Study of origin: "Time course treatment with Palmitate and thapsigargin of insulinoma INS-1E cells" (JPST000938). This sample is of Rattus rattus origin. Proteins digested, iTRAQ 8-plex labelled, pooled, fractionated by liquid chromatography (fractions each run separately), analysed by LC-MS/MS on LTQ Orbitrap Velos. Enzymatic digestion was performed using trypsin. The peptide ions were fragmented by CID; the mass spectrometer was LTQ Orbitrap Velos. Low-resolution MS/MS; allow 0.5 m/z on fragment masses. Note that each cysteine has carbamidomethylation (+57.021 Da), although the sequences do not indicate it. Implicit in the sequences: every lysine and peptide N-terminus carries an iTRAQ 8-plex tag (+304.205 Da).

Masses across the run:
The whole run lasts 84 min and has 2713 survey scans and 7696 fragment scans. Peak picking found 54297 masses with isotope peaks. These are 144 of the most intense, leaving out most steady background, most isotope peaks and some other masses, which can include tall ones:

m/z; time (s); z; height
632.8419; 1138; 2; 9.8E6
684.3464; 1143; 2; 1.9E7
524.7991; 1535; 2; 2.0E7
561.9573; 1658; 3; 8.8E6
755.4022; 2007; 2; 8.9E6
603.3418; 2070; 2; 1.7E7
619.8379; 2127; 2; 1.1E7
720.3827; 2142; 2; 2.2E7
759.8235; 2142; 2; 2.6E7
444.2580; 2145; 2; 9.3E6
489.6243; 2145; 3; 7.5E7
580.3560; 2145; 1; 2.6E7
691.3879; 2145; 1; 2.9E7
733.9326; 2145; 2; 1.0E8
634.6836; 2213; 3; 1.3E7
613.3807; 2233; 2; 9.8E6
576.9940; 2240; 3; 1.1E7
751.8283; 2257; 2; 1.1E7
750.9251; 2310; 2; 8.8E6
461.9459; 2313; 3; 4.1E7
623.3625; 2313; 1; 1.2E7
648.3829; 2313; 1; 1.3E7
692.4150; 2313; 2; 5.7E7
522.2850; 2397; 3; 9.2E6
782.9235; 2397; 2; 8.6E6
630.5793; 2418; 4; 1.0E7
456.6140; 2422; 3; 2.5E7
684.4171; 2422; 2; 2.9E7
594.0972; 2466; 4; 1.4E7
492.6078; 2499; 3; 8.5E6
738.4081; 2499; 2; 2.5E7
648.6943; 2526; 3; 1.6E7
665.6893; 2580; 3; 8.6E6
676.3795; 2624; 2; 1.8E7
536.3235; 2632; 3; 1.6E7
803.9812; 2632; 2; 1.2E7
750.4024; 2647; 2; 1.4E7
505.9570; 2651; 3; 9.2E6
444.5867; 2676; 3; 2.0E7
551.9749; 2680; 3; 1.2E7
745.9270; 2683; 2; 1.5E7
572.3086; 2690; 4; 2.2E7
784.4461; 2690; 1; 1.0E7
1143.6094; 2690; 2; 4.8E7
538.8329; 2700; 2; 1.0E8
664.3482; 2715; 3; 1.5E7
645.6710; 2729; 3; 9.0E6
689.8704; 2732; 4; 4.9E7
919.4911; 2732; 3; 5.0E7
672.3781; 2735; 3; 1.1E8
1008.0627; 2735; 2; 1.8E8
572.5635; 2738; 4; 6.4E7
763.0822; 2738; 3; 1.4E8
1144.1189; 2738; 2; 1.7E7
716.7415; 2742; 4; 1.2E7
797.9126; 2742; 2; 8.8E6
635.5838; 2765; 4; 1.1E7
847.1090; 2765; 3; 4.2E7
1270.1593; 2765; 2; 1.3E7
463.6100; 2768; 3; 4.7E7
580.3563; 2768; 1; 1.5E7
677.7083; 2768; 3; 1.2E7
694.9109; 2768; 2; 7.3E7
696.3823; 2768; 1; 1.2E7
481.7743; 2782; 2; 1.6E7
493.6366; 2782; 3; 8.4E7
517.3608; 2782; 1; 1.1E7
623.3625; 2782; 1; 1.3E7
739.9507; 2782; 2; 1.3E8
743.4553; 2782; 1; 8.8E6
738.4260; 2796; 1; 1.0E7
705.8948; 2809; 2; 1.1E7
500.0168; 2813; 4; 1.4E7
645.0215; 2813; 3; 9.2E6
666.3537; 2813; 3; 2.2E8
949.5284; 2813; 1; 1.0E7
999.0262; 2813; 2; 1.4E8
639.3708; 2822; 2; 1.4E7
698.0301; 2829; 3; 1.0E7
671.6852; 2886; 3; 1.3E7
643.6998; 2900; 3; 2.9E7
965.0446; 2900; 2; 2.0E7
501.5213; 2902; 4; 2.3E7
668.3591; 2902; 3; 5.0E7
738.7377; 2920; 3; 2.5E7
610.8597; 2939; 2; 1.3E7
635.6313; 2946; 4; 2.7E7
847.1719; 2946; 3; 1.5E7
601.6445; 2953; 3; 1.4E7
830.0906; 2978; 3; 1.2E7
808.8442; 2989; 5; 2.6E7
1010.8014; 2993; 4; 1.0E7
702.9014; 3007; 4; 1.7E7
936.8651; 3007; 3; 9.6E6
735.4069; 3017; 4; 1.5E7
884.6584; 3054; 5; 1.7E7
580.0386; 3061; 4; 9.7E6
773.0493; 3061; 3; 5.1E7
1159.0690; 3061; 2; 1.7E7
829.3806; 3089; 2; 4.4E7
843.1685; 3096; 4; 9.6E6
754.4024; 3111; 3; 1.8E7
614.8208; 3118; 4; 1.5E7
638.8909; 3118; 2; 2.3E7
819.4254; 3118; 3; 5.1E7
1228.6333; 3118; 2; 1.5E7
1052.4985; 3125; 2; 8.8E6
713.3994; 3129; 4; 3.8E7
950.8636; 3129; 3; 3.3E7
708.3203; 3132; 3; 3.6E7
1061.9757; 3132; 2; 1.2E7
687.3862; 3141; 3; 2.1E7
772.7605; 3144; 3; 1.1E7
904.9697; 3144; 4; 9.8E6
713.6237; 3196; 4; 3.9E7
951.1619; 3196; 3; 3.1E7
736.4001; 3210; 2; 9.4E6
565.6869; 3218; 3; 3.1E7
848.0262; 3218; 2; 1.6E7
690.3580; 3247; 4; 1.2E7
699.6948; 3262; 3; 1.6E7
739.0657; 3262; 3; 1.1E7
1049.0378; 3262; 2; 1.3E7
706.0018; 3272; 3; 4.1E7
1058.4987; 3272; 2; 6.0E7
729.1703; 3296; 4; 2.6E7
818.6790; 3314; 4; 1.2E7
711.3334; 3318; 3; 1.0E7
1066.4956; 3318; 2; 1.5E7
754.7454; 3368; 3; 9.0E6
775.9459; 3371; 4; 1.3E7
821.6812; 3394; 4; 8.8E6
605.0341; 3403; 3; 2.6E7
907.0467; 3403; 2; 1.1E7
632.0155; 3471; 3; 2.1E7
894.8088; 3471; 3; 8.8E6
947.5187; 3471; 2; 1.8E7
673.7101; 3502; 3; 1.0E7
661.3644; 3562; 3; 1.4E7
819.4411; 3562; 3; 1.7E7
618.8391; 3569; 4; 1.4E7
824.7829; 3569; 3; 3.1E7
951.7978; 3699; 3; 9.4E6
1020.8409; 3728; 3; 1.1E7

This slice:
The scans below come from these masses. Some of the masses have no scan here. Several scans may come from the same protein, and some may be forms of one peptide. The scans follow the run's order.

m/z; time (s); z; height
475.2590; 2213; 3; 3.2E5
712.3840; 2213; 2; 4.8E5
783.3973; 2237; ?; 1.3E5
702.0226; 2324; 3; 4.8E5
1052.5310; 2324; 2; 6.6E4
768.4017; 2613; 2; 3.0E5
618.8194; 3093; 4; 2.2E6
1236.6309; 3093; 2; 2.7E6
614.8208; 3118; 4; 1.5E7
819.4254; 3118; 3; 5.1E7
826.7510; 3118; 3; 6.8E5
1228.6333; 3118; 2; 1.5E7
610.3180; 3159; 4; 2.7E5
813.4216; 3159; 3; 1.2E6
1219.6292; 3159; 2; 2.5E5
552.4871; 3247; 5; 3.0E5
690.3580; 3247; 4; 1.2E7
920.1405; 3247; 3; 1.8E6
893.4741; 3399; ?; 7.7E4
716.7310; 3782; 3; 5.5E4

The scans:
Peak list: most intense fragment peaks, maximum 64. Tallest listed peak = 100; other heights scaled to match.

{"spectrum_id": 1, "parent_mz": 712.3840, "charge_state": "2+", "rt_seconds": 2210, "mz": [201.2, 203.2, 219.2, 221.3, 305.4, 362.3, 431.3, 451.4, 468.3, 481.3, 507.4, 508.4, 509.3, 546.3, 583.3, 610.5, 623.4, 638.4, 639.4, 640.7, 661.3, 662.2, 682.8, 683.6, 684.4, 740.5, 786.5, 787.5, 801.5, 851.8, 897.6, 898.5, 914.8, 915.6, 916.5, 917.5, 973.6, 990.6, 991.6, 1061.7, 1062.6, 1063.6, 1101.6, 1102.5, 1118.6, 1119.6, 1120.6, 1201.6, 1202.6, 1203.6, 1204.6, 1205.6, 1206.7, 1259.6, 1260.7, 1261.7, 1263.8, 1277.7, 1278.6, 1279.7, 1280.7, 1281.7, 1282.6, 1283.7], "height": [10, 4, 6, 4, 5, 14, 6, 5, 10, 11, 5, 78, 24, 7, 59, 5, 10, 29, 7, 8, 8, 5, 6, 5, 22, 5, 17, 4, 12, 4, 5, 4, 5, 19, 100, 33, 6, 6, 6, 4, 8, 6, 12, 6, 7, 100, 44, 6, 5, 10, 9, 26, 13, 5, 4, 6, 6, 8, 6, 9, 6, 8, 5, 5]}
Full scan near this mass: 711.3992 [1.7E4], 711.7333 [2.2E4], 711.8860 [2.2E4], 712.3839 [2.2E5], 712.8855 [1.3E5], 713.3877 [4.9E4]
Annotated peaks: {"y(1)": 451.4, "y(2)": 508.4, "y(3)": 623.4, "y(4)": 786.5, "y(5)": 915.6, "y(6)": 1062.6, "b(1)": 362.3, "b(2)": 509.3, "b(3)": 638.4, "b(4)": 801.5, "b(5)": 916.5, "b(6)": 973.6, "y(5)-H2O": 897.6, "a(2)": 481.3, "a(3)": 610.5, "b(3) isotope": 639.4, "y(4) isotope": 787.5, "b(5) isotope": 917.5, "y(6) isotope": 1063.6}
Ranking:
1. GFEYDGK | near certain
Source protein: Neurolysin, mitochondrial (Nln, P42676, Rattus norvegicus)

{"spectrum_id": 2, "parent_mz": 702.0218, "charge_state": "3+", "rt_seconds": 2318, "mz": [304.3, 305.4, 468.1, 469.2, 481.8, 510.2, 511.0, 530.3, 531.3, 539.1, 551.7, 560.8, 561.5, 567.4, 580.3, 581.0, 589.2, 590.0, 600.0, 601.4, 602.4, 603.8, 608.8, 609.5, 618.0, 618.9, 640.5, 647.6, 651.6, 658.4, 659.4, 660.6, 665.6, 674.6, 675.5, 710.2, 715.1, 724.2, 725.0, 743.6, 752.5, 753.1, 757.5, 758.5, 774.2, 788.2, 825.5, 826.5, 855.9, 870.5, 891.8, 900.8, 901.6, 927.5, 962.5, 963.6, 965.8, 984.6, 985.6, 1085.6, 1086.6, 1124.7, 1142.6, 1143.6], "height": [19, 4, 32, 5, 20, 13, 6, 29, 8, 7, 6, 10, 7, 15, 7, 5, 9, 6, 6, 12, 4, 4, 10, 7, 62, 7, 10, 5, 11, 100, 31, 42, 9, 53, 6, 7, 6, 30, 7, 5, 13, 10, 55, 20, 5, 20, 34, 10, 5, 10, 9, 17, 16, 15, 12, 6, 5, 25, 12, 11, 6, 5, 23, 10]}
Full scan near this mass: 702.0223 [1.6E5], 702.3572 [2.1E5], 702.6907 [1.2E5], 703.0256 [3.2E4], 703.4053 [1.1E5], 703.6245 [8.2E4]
Annotated peaks: {"y(2)": 304.3, "y(4)": 530.3, "y(5)": 601.4, "y(6)": 658.4, "y(7)": 757.5, "y(8)": 870.5, "y(9)": 927.5, "y(10)": 984.6, "y(11)": 1085.6, "y(12)": 1142.6, "y(13)(2+)": 640.5, "b(2)": 567.4, "b(4)": 825.5, "b(5)": 962.5, "b(5)(2+)": 481.8, "b(6)(2+)": 510.2, "b(7)(2+)": 560.8, "b(8)(2+)": 589.2, "b(9)(2+)": 618.0, "b(10)(2+)": 674.6, "b(11)(2+)": 724.2, "b(12)(2+)": 752.5, "b(13)(2+)": 788.2, "b(16)(2+)": 965.8, "y(12)-H2O": 1124.7, "b(10)-H2O(2+)": 665.6, "b(12)-H2O(2+)": 743.6, "y(4) isotope": 531.3, "y(5) isotope": 602.4, "y(6) isotope": 659.4, "y(7) isotope": 758.5, "b(4) isotope": 826.5, "b(5) isotope": 963.6, "y(10) isotope": 985.6, "y(11) isotope": 1086.6, "y(12) isotope": 1143.6}
Ranking:
1. YVEEHGTGGLVGAPEER | near certain
Source protein: Protein capicua homolog (Cic, A0A8I6APH0, Rattus norvegicus)

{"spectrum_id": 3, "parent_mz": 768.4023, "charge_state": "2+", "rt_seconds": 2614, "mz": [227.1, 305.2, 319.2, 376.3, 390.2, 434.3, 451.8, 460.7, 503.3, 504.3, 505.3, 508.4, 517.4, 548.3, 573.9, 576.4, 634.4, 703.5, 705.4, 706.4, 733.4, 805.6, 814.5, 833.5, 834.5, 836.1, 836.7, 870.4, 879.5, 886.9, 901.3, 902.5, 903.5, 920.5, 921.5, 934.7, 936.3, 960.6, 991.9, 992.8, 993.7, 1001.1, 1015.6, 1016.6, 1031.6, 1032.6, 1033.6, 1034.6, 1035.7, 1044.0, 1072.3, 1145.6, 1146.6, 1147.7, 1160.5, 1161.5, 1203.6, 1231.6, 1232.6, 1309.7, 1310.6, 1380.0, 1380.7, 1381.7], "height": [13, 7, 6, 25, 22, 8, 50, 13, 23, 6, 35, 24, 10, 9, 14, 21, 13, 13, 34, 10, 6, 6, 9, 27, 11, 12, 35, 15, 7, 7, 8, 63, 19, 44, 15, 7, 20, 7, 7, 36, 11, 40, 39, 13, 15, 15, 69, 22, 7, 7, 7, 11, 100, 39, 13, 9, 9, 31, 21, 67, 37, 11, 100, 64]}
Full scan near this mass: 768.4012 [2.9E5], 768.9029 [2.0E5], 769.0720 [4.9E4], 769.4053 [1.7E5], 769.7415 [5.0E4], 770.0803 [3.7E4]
Annotated peaks: {"y(2)": 227.1, "y(3)": 390.2, "y(4)": 503.3, "y(6)": 703.5, "y(8)": 960.6, "y(9)": 1031.6, "y(10)": 1160.5, "b(1)": 376.3, "b(2)": 505.3, "b(3)": 576.4, "b(4)": 705.4, "b(5)": 833.5, "b(6)": 920.5, "b(7)": 1033.6, "b(8)": 1146.6, "b(9)": 1309.7, "b(10)": 1380.7, "b(6)-H2O": 902.5, "b(7)-H2O": 1015.6, "a(3)": 548.3, "a(5)": 805.6, "y(4) isotope": 504.3, "b(4) isotope": 706.4, "b(5) isotope": 834.5, "b(6) isotope": 921.5, "b(7) isotope": 1034.6, "b(8) isotope": 1147.7, "y(10) isotope": 1161.5, "b(9) isotope": 1310.6, "b(10) isotope": 1381.7}
Ranking:
1. AEAEQSILYAH | near certain
Source protein: Zinc finger ZZ-type and EF-hand domain containing 1 (Zzef1, D3ZG78, Rattus norvegicus)

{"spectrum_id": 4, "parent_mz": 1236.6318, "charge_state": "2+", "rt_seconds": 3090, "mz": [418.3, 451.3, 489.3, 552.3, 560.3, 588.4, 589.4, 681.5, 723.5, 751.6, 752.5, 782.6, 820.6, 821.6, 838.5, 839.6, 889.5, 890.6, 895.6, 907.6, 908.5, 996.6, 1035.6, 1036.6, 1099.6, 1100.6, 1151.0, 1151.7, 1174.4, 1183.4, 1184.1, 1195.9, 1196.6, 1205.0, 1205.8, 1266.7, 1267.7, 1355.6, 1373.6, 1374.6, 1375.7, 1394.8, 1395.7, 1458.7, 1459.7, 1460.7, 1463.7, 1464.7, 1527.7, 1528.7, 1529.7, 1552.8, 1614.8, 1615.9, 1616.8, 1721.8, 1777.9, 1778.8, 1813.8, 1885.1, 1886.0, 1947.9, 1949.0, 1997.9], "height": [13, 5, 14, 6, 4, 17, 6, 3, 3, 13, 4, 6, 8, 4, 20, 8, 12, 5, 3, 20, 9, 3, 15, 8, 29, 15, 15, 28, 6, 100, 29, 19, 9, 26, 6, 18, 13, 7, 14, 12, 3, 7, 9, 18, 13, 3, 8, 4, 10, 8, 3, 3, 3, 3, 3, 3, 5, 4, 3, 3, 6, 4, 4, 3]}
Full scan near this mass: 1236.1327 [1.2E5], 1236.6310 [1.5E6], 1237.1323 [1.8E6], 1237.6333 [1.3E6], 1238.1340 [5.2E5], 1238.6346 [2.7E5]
Annotated peaks: {"y(1)": 451.3, "y(2)": 552.3, "y(4)": 782.6, "y(5)": 895.6, "y(7)": 1099.6, "y(12)": 1721.8, "b(1)": 418.3, "b(2)": 489.3, "b(3)": 588.4, "b(4)": 751.6, "b(5)": 838.5, "b(9)": 1373.6, "y(8)-H2O": 1196.6, "b(5)-H2O": 820.6, "b(9)-H2O": 1355.6, "a(3)": 560.3, "a(4)": 723.5, "b(3) isotope": 589.4, "b(4) isotope": 752.5, "b(5)-H2O isotope": 821.6, "b(5) isotope": 839.6, "y(7) isotope": 1100.6, "b(9) isotope": 1374.6}
Ranking:
1. IAVYSCP[+15.9949]FDGM[+15.9949]ITETK | likely
Source protein: T-complex protein 1 subunit theta (Cct8, D4ACB8, Rattus norvegicus), if the peptide is right

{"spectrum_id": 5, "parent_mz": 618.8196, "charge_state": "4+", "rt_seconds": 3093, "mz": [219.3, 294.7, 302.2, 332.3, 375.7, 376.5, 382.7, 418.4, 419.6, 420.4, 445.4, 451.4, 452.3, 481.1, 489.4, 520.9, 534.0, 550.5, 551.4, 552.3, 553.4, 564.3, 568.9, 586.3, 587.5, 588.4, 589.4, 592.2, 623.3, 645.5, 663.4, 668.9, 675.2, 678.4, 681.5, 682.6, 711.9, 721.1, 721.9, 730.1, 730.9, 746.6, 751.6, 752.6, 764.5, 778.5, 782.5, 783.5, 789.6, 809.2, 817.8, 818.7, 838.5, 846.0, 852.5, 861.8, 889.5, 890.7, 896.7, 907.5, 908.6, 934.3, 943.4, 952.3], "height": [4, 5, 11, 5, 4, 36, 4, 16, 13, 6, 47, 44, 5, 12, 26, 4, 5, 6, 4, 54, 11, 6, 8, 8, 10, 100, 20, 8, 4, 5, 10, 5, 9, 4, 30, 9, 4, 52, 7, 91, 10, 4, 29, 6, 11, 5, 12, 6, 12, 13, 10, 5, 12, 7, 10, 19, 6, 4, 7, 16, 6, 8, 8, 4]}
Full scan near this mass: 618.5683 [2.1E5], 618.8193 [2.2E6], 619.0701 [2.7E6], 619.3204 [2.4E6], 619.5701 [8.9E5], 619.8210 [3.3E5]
Annotated peaks: {"y(1)": 451.4, "y(2)": 552.3, "y(4)": 782.5, "y(7)(2+)": 550.5, "y(11)(2+)": 817.8, "y(12)(2+)": 861.8, "y(13)(2+)": 943.4, "b(1)": 418.4, "b(2)": 489.4, "b(3)": 588.4, "b(4)": 751.6, "b(4)(2+)": 376.5, "b(5)": 838.5, "b(11)(2+)": 789.6, "b(12)(2+)": 846.0, "y(3)-H2O": 663.4, "y(4)-H2O": 764.5, "y(12)-H2O(2+)": 852.5, "b(9)-H2O(2+)": 678.4, "y(3) or y(9)(2+)": 681.5, "y(1) isotope": 452.3, "y(2) isotope": 553.4, "b(3) isotope": 589.4, "b(4) isotope": 752.6, "y(4) isotope": 783.5}
Ranking:
1. IAVYSCP[+15.9949]FDGM[+15.9949]ITETK | likely
Source protein: T-complex protein 1 subunit theta (Cct8, D4ACB8, Rattus norvegicus), if the peptide is right

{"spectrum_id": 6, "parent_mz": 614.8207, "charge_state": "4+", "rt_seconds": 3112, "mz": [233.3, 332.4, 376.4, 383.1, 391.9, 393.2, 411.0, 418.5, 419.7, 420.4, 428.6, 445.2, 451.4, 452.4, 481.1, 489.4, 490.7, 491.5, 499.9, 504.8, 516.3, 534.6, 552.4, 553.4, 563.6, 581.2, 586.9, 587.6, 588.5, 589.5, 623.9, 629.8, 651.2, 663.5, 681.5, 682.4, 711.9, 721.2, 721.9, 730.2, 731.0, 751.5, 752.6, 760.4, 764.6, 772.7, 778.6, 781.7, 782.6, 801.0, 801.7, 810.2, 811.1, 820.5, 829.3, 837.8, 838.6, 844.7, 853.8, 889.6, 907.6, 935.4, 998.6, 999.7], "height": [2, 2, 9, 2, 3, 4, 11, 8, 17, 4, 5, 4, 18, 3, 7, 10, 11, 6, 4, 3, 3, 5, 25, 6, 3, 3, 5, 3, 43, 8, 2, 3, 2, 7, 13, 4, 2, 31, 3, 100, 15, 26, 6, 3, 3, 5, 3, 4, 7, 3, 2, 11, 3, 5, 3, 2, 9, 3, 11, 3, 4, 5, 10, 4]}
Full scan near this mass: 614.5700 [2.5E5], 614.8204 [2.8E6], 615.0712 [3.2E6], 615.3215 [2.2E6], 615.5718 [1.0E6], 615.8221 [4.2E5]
Annotated peaks: {"y(1)": 451.4, "y(2)": 552.4, "y(3)": 681.5, "y(4)": 782.6, "y(10)(2+)": 730.2, "y(11)(2+)": 810.2, "y(12)(2+)": 853.8, "b(1)": 418.5, "b(2)": 489.4, "b(3)": 588.5, "b(4)": 751.5, "b(4)(2+)": 376.4, "b(5)": 838.6, "b(6)": 998.6, "y(10)-H2O(2+)": 721.2, "y(1) isotope": 452.4, "y(2) isotope": 553.4, "b(3) isotope": 589.5, "y(3) isotope": 682.4, "b(4) isotope": 752.6, "b(6) isotope": 999.7}
Ranking:
1. IAVYSCPFDGM[+15.9949]ITETK | near certain
Source protein: T-complex protein 1 subunit theta (Cct8, D4ACB8, Rattus norvegicus)

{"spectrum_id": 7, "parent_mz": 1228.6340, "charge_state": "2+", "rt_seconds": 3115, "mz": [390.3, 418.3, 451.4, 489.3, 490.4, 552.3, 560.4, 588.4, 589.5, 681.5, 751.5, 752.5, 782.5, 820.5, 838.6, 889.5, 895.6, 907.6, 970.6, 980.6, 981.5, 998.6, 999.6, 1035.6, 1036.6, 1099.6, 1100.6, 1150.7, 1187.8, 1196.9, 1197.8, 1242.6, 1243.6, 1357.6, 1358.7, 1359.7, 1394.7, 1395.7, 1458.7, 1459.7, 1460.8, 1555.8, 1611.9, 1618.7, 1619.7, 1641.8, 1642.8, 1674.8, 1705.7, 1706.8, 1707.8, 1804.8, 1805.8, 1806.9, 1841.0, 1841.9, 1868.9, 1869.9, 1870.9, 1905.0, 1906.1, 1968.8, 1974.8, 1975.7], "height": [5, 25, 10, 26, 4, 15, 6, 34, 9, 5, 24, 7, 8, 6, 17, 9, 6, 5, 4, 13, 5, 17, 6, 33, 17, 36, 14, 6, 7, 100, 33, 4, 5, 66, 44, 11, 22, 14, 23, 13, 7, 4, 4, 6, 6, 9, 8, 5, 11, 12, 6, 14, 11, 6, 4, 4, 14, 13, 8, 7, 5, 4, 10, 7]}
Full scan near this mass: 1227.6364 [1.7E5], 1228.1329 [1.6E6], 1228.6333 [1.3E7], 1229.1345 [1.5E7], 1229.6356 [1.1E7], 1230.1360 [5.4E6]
Same neutral mass as scan 6, at another charge and at about the same time. Shared peaks include scan 6's b(2), b(3), b(4), b(5), b(6), y(1), y(2) and y(4).
Annotated peaks: {"y(1)": 451.4, "y(2)": 552.3, "y(4)": 782.5, "y(5)": 895.6, "y(7)": 1099.6, "y(10)": 1458.7, "y(11)": 1618.7, "y(12)": 1705.7, "y(13)": 1868.9, "b(1)": 418.3, "b(2)": 489.3, "b(3)": 588.4, "b(4)": 751.5, "b(5)": 838.6, "b(6)": 998.6, "b(8)": 1242.6, "b(9)": 1357.6, "b(12)": 1674.8, "b(14)": 1905.0, "b(5)-H2O": 820.5, "b(6)-H2O": 980.6, "a(1)": 390.3, "a(3)": 560.4, "a(6)": 970.6, "b(2) isotope": 490.4, "b(3) isotope": 589.5, "b(4) isotope": 752.5, "b(6) isotope": 999.6, "y(7) isotope": 1100.6, "b(9) isotope": 1358.7, "y(10) isotope": 1459.7, "y(11) isotope": 1619.7, "y(12) isotope": 1706.8, "y(13) isotope": 1869.9, "b(14) isotope": 1906.1}
Ranking:
1. IAVYSCPFDGM[+15.9949]ITETK | near certain
Source protein: T-complex protein 1 subunit theta (Cct8, D4ACB8, Rattus norvegicus)

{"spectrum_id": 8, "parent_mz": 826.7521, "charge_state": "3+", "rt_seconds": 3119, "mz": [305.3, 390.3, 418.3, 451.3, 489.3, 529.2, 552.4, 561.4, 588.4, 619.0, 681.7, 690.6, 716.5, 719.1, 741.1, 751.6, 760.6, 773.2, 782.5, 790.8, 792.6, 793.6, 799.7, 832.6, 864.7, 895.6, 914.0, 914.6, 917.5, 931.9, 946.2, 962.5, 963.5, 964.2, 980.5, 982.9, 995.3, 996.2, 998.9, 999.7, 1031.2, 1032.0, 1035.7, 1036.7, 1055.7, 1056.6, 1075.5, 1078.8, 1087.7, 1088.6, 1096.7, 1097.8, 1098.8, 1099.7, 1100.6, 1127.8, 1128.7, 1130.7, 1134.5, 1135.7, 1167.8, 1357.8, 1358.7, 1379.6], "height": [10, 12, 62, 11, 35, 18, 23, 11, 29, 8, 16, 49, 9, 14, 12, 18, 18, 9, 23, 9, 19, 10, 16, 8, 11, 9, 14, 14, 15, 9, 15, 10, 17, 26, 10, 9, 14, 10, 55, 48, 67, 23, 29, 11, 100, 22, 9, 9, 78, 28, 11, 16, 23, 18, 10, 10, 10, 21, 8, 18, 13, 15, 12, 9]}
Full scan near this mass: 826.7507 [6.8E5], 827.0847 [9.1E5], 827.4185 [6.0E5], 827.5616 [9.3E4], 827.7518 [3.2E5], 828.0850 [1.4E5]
Relative to scan 6, the neutral mass is about 21.98 Da heavier. Recurring here: that scan's b(1), b(2), b(3), b(4), y(1), y(2) and y(4). Moved by the same mass, divided by the ion's charge: scan 6's y(10)(2+) to 741.1, y(12)(2+) to 864.7.
Annotated peaks: {"y(1)": 451.3, "y(2)": 552.4, "y(4)": 782.5, "y(5)": 895.6, "y(7)": 1099.7, "y(8)(2+)": 619.0, "y(10)(2+)": 741.1, "y(12)(2+)": 864.7, "y(13)(2+)": 946.2, "y(15)(2+)": 1031.2, "b(1)": 418.3, "b(2)": 489.3, "b(3)": 588.4, "b(4)": 751.6, "b(9)": 1379.6, "b(9)(2+)": 690.6, "b(10)(2+)": 719.1, "b(11)(2+)": 792.6, "b(14)(2+)": 964.2, "a(1)": 390.3, "y(7) isotope": 1100.6}
Ranking:
1. IAVYSCPFDGM[+15.9949]ITETK with a sodium ion in place of a proton (+21.982 Da); the site is not settled | very likely
Source protein: T-complex protein 1 subunit theta (Cct8, D4ACB8, Rattus norvegicus)

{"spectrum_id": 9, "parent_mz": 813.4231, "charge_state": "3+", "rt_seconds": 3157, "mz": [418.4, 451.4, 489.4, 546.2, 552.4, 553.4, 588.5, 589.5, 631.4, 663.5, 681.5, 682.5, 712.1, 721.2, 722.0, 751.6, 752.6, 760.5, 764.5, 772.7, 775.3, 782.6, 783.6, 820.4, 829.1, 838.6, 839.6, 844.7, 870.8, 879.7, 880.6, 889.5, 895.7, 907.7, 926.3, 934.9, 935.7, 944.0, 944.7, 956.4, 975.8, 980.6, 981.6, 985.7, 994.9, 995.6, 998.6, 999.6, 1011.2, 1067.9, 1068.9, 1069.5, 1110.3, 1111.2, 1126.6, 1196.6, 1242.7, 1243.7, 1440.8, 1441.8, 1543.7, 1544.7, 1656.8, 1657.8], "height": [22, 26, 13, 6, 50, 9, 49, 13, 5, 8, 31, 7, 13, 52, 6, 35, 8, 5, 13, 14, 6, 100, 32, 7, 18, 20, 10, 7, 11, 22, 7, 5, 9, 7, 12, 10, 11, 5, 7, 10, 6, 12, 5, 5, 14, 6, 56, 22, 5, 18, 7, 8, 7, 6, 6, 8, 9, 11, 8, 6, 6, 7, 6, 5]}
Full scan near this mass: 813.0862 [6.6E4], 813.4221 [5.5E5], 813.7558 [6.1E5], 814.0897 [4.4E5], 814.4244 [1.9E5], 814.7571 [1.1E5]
Compared with scan 7, this peptide measures about 18.01 Da lighter. The peaks in common include that scan's b(4), b(5), b(6), b(8), y(1), y(2), y(4) and y(5). Shifted by that mass: that scan's b(12) to 1656.8, y(10) to 1440.8.
Annotated peaks: {"y(1)": 451.4, "y(2)": 552.4, "y(3)": 681.5, "y(4)": 782.6, "y(5)": 895.7, "y(8)": 1196.6, "y(10)": 1440.8, "y(10)(2+)": 721.2, "y(12)(2+)": 844.7, "y(13)(2+)": 926.3, "y(14)(2+)": 975.8, "y(15)(2+)": 1011.2, "b(1)": 418.4, "b(2)": 489.4, "b(3)": 588.5, "b(4)": 751.6, "b(5)": 838.6, "b(6)": 998.6, "b(8)": 1242.7, "b(11)": 1543.7, "b(11)(2+)": 772.7, "b(12)": 1656.8, "b(12)(2+)": 829.1, "b(13)(2+)": 879.7, "b(14)(2+)": 944.0, "b(15)(2+)": 994.9, "y(4)-H2O": 764.5, "y(10)-H2O(2+)": 712.1, "b(6)-H2O": 980.6, "b(14)-H2O(2+)": 934.9, "b(15)-H2O(2+)": 985.7, "y(9)-H2O(2+) or y(3)-H2O": 663.5, "y(2) isotope": 553.4, "b(3) isotope": 589.5, "y(3) isotope": 682.5, "b(4) isotope": 752.6, "y(4) isotope": 783.6, "b(5) isotope": 839.6, "b(6)-H2O isotope": 981.6, "b(6) isotope": 999.6, "y(10) isotope": 1441.8, "b(11) isotope": 1544.7, "b(12) isotope": 1657.8}
Ranking:
1. IAVYSCPFD[-18.0106]GM[+15.9949]ITETK | very likely
Source protein: T-complex protein 1 subunit theta (Cct8, D4ACB8, Rattus norvegicus)

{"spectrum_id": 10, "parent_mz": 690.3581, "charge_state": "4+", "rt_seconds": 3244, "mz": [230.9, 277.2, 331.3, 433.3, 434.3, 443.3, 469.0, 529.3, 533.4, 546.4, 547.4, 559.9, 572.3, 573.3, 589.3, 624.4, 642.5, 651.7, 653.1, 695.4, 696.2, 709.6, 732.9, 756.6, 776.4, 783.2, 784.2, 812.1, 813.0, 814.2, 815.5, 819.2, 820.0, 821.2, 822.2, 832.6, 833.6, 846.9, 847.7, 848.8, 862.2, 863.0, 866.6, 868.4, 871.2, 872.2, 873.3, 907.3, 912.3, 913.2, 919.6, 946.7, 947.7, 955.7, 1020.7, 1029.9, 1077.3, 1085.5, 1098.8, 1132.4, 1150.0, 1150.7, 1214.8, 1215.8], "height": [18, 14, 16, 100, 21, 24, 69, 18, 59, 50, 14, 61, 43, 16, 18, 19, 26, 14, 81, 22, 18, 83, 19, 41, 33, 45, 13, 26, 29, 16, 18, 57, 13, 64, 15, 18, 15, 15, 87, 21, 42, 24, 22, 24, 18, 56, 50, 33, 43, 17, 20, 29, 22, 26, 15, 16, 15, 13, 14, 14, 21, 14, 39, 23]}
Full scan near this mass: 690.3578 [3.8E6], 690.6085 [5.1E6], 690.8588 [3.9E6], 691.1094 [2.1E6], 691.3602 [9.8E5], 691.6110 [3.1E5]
Annotated peaks: {"y(2)": 331.3, "y(3)(2+)": 230.9, "y(4)": 589.3, "y(7)(2+)": 469.0, "y(8)(2+)": 533.4, "y(12)(2+)": 756.6, "y(13)(2+)": 821.2, "y(15)(2+)": 907.3, "y(19)(3+)": 776.4, "b(1)": 433.3, "b(2)": 546.4, "b(7)(2+)": 559.9, "b(8)(2+)": 624.4, "b(9)(2+)": 653.1, "b(10)(2+)": 709.6, "b(11)(2+)": 783.2, "b(12)(2+)": 847.7, "b(13)(2+)": 912.3, "b(14)(2+)": 955.7, "b(16)(2+)": 1085.5, "b(17)(2+)": 1150.0, "b(18)(2+)": 1214.8, "b(19)(3+)": 862.2, "y(3)-NH3": 443.3, "y(7)-NH3": 919.6, "y(13)-H2O(2+)": 812.1, "b(5) or b(14)-H2O(2+)": 946.7, "b(1) isotope": 434.3, "b(2) isotope": 547.4}
Ranking:
1. QLPFRGDEGIFEESFIEERR | near certain
Source protein: RCG36369, isoform CRA_b (rCG_36369, A6IQ98, Rattus norvegicus)

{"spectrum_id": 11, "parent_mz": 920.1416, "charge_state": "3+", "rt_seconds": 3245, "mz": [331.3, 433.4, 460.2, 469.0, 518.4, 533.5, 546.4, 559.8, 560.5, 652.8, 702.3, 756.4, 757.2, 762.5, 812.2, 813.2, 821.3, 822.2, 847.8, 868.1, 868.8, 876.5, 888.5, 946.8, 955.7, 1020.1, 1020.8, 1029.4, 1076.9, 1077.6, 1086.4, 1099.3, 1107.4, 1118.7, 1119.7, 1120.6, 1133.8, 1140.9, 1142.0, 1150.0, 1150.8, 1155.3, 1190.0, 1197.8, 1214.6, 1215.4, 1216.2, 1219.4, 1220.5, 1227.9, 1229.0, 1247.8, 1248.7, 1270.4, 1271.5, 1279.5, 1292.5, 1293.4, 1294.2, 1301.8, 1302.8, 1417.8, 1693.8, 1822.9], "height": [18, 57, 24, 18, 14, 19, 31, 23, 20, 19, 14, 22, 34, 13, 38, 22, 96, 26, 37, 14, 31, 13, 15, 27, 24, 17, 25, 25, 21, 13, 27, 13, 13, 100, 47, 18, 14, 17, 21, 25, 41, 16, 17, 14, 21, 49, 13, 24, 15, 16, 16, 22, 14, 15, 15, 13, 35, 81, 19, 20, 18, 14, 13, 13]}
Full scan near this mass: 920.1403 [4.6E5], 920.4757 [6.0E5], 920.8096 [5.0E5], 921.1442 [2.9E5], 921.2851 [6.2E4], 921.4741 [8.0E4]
The same neutral mass as scan 10, in a different charge state and at about the same time. Shared peaks include scan 10's b(12)(2+), b(14)(2+), b(18)(2+), y(2), y(7)(2+), y(8)(2+), y(12)(2+) and y(13)(2+).
Annotated peaks: {"y(2)": 331.3, "y(3)": 460.2, "y(7)(2+)": 469.0, "y(8)(2+)": 533.5, "y(12)(2+)": 756.4, "y(13)(2+)": 821.3, "y(18)(2+)": 1107.4, "b(1)": 433.4, "b(2)": 546.4, "b(7)": 1118.7, "b(8)": 1247.8, "b(10)": 1417.8, "b(12)": 1693.8, "b(12)(2+)": 847.8, "b(13)": 1822.9, "b(14)(2+)": 955.7, "b(15)(2+)": 1029.4, "b(18)(2+)": 1214.6, "b(19)(2+)": 1292.5, "y(13)-H2O(2+)": 812.2, "b(15)-H2O(2+)": 1020.1, "b(16)-H2O(2+)": 1076.9, "a(2)": 518.4, "a(4)": 762.5, "b(5) or b(14)-H2O(2+)": 946.8, "b(7) isotope": 1119.7, "b(8) isotope": 1248.7}
Ranking:
1. QLPFRGDEGIFEESFIEERR | near certain
Source protein: RCG36369, isoform CRA_b (rCG_36369, A6IQ98, Rattus norvegicus)

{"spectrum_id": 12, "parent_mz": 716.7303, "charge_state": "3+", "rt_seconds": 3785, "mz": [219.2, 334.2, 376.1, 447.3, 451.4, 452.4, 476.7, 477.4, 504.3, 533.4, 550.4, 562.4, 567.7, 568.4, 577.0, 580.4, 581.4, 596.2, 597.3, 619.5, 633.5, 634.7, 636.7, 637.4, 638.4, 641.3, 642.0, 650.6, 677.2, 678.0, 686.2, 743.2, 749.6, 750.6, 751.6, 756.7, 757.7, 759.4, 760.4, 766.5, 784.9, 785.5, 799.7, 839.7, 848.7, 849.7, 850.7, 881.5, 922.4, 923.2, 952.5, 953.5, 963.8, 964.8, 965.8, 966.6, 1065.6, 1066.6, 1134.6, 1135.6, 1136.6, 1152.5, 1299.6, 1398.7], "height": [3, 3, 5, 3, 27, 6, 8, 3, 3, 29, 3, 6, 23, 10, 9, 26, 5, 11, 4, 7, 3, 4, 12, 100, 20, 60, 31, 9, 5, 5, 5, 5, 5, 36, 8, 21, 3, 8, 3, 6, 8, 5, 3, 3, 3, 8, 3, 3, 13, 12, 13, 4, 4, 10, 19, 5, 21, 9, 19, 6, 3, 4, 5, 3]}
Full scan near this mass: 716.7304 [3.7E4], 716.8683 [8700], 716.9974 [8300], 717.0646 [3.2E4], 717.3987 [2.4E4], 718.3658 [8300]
Annotated peaks: {"y(1)": 451.4, "y(2)": 580.4, "y(3)": 637.4, "y(4)": 750.6, "y(9)(2+)": 634.7, "b(4)": 766.5, "b(5)": 881.5, "b(6)": 952.5, "b(7)": 1065.6, "b(8)": 1152.5, "b(8)(2+)": 577.0, "b(9)": 1299.6, "b(9)(2+)": 650.6, "b(10)": 1398.7, "b(12)(2+)": 784.9, "y(2)-H2O": 562.4, "b(8)-H2O": 1134.6, "b(9)-H2O(2+)": 641.3, "b(7)(2+) or y(7)-H2O(2+)": 533.4, "b(11)(2+) or y(11)-H2O(2+)": 756.7, "y(5) or b(13)(2+)": 849.7, "y(1) isotope": 452.4, "y(2) isotope": 581.4, "y(3) isotope": 638.4, "y(4) isotope": 751.6, "b(6) isotope": 953.5, "b(7) isotope": 1066.6}
Ranking:
1. SNLM[+15.9949]DAISFVLGEK | near certain
Source protein: Structural maintenance of chromosomes protein 1A (Smc1a, Q9Z1M9, Rattus norvegicus)

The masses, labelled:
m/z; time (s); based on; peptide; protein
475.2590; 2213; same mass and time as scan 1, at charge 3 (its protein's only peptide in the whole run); GFEYDGK; Nln (rests on one peptide)
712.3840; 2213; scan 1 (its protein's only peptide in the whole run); GFEYDGK; Nln (rests on one peptide)
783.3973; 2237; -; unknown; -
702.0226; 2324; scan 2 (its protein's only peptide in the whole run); YVEEHGTGGLVGAPEER; Cic (rests on one peptide)
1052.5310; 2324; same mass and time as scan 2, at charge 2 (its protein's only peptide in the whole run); YVEEHGTGGLVGAPEER; Cic (rests on one peptide)
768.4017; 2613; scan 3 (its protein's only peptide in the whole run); AEAEQSILYAH; Zzef1 (rests on one peptide)
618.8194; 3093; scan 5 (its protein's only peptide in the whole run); IAVYSCP[+15.9949]FDGM[+15.9949]ITETK (uncertain); Cct8, if the peptide is right (rests on one peptide)
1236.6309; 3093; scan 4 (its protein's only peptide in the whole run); IAVYSCP[+15.9949]FDGM[+15.9949]ITETK (uncertain); Cct8, if the peptide is right (rests on one peptide)
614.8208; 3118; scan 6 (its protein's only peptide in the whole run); IAVYSCPFDGM[+15.9949]ITETK; Cct8 (rests on one peptide)
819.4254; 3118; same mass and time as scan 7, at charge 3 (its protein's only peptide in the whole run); IAVYSCPFDGM[+15.9949]ITETK; Cct8 (rests on one peptide)
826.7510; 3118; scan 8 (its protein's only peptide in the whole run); IAVYSCPFDGM[+15.9949]ITETK and a sodium ion in place of a proton (+21.982 Da), position not fixed by the fragments; Cct8 (rests on one peptide)
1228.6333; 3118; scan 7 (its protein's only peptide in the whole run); IAVYSCPFDGM[+15.9949]ITETK; Cct8 (rests on one peptide)
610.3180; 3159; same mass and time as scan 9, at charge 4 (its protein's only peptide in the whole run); IAVYSCPFD[-18.0106]GM[+15.9949]ITETK; Cct8 (rests on one peptide)
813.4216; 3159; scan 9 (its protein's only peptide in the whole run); IAVYSCPFD[-18.0106]GM[+15.9949]ITETK; Cct8 (rests on one peptide)
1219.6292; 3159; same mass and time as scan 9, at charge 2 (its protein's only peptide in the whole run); IAVYSCPFD[-18.0106]GM[+15.9949]ITETK; Cct8 (rests on one peptide)
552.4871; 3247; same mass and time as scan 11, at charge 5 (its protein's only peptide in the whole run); QLPFRGDEGIFEESFIEERR; RCG36369, isoform CRA_b (A6IQ98) (rests on one peptide)
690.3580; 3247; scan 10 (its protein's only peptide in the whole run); QLPFRGDEGIFEESFIEERR; RCG36369, isoform CRA_b (A6IQ98) (rests on one peptide)
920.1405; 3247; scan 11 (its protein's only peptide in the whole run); QLPFRGDEGIFEESFIEERR; RCG36369, isoform CRA_b (A6IQ98) (rests on one peptide)
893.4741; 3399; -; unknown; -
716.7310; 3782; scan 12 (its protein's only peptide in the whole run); SNLM[+15.9949]DAISFVLGEK; Smc1a (rests on one peptide)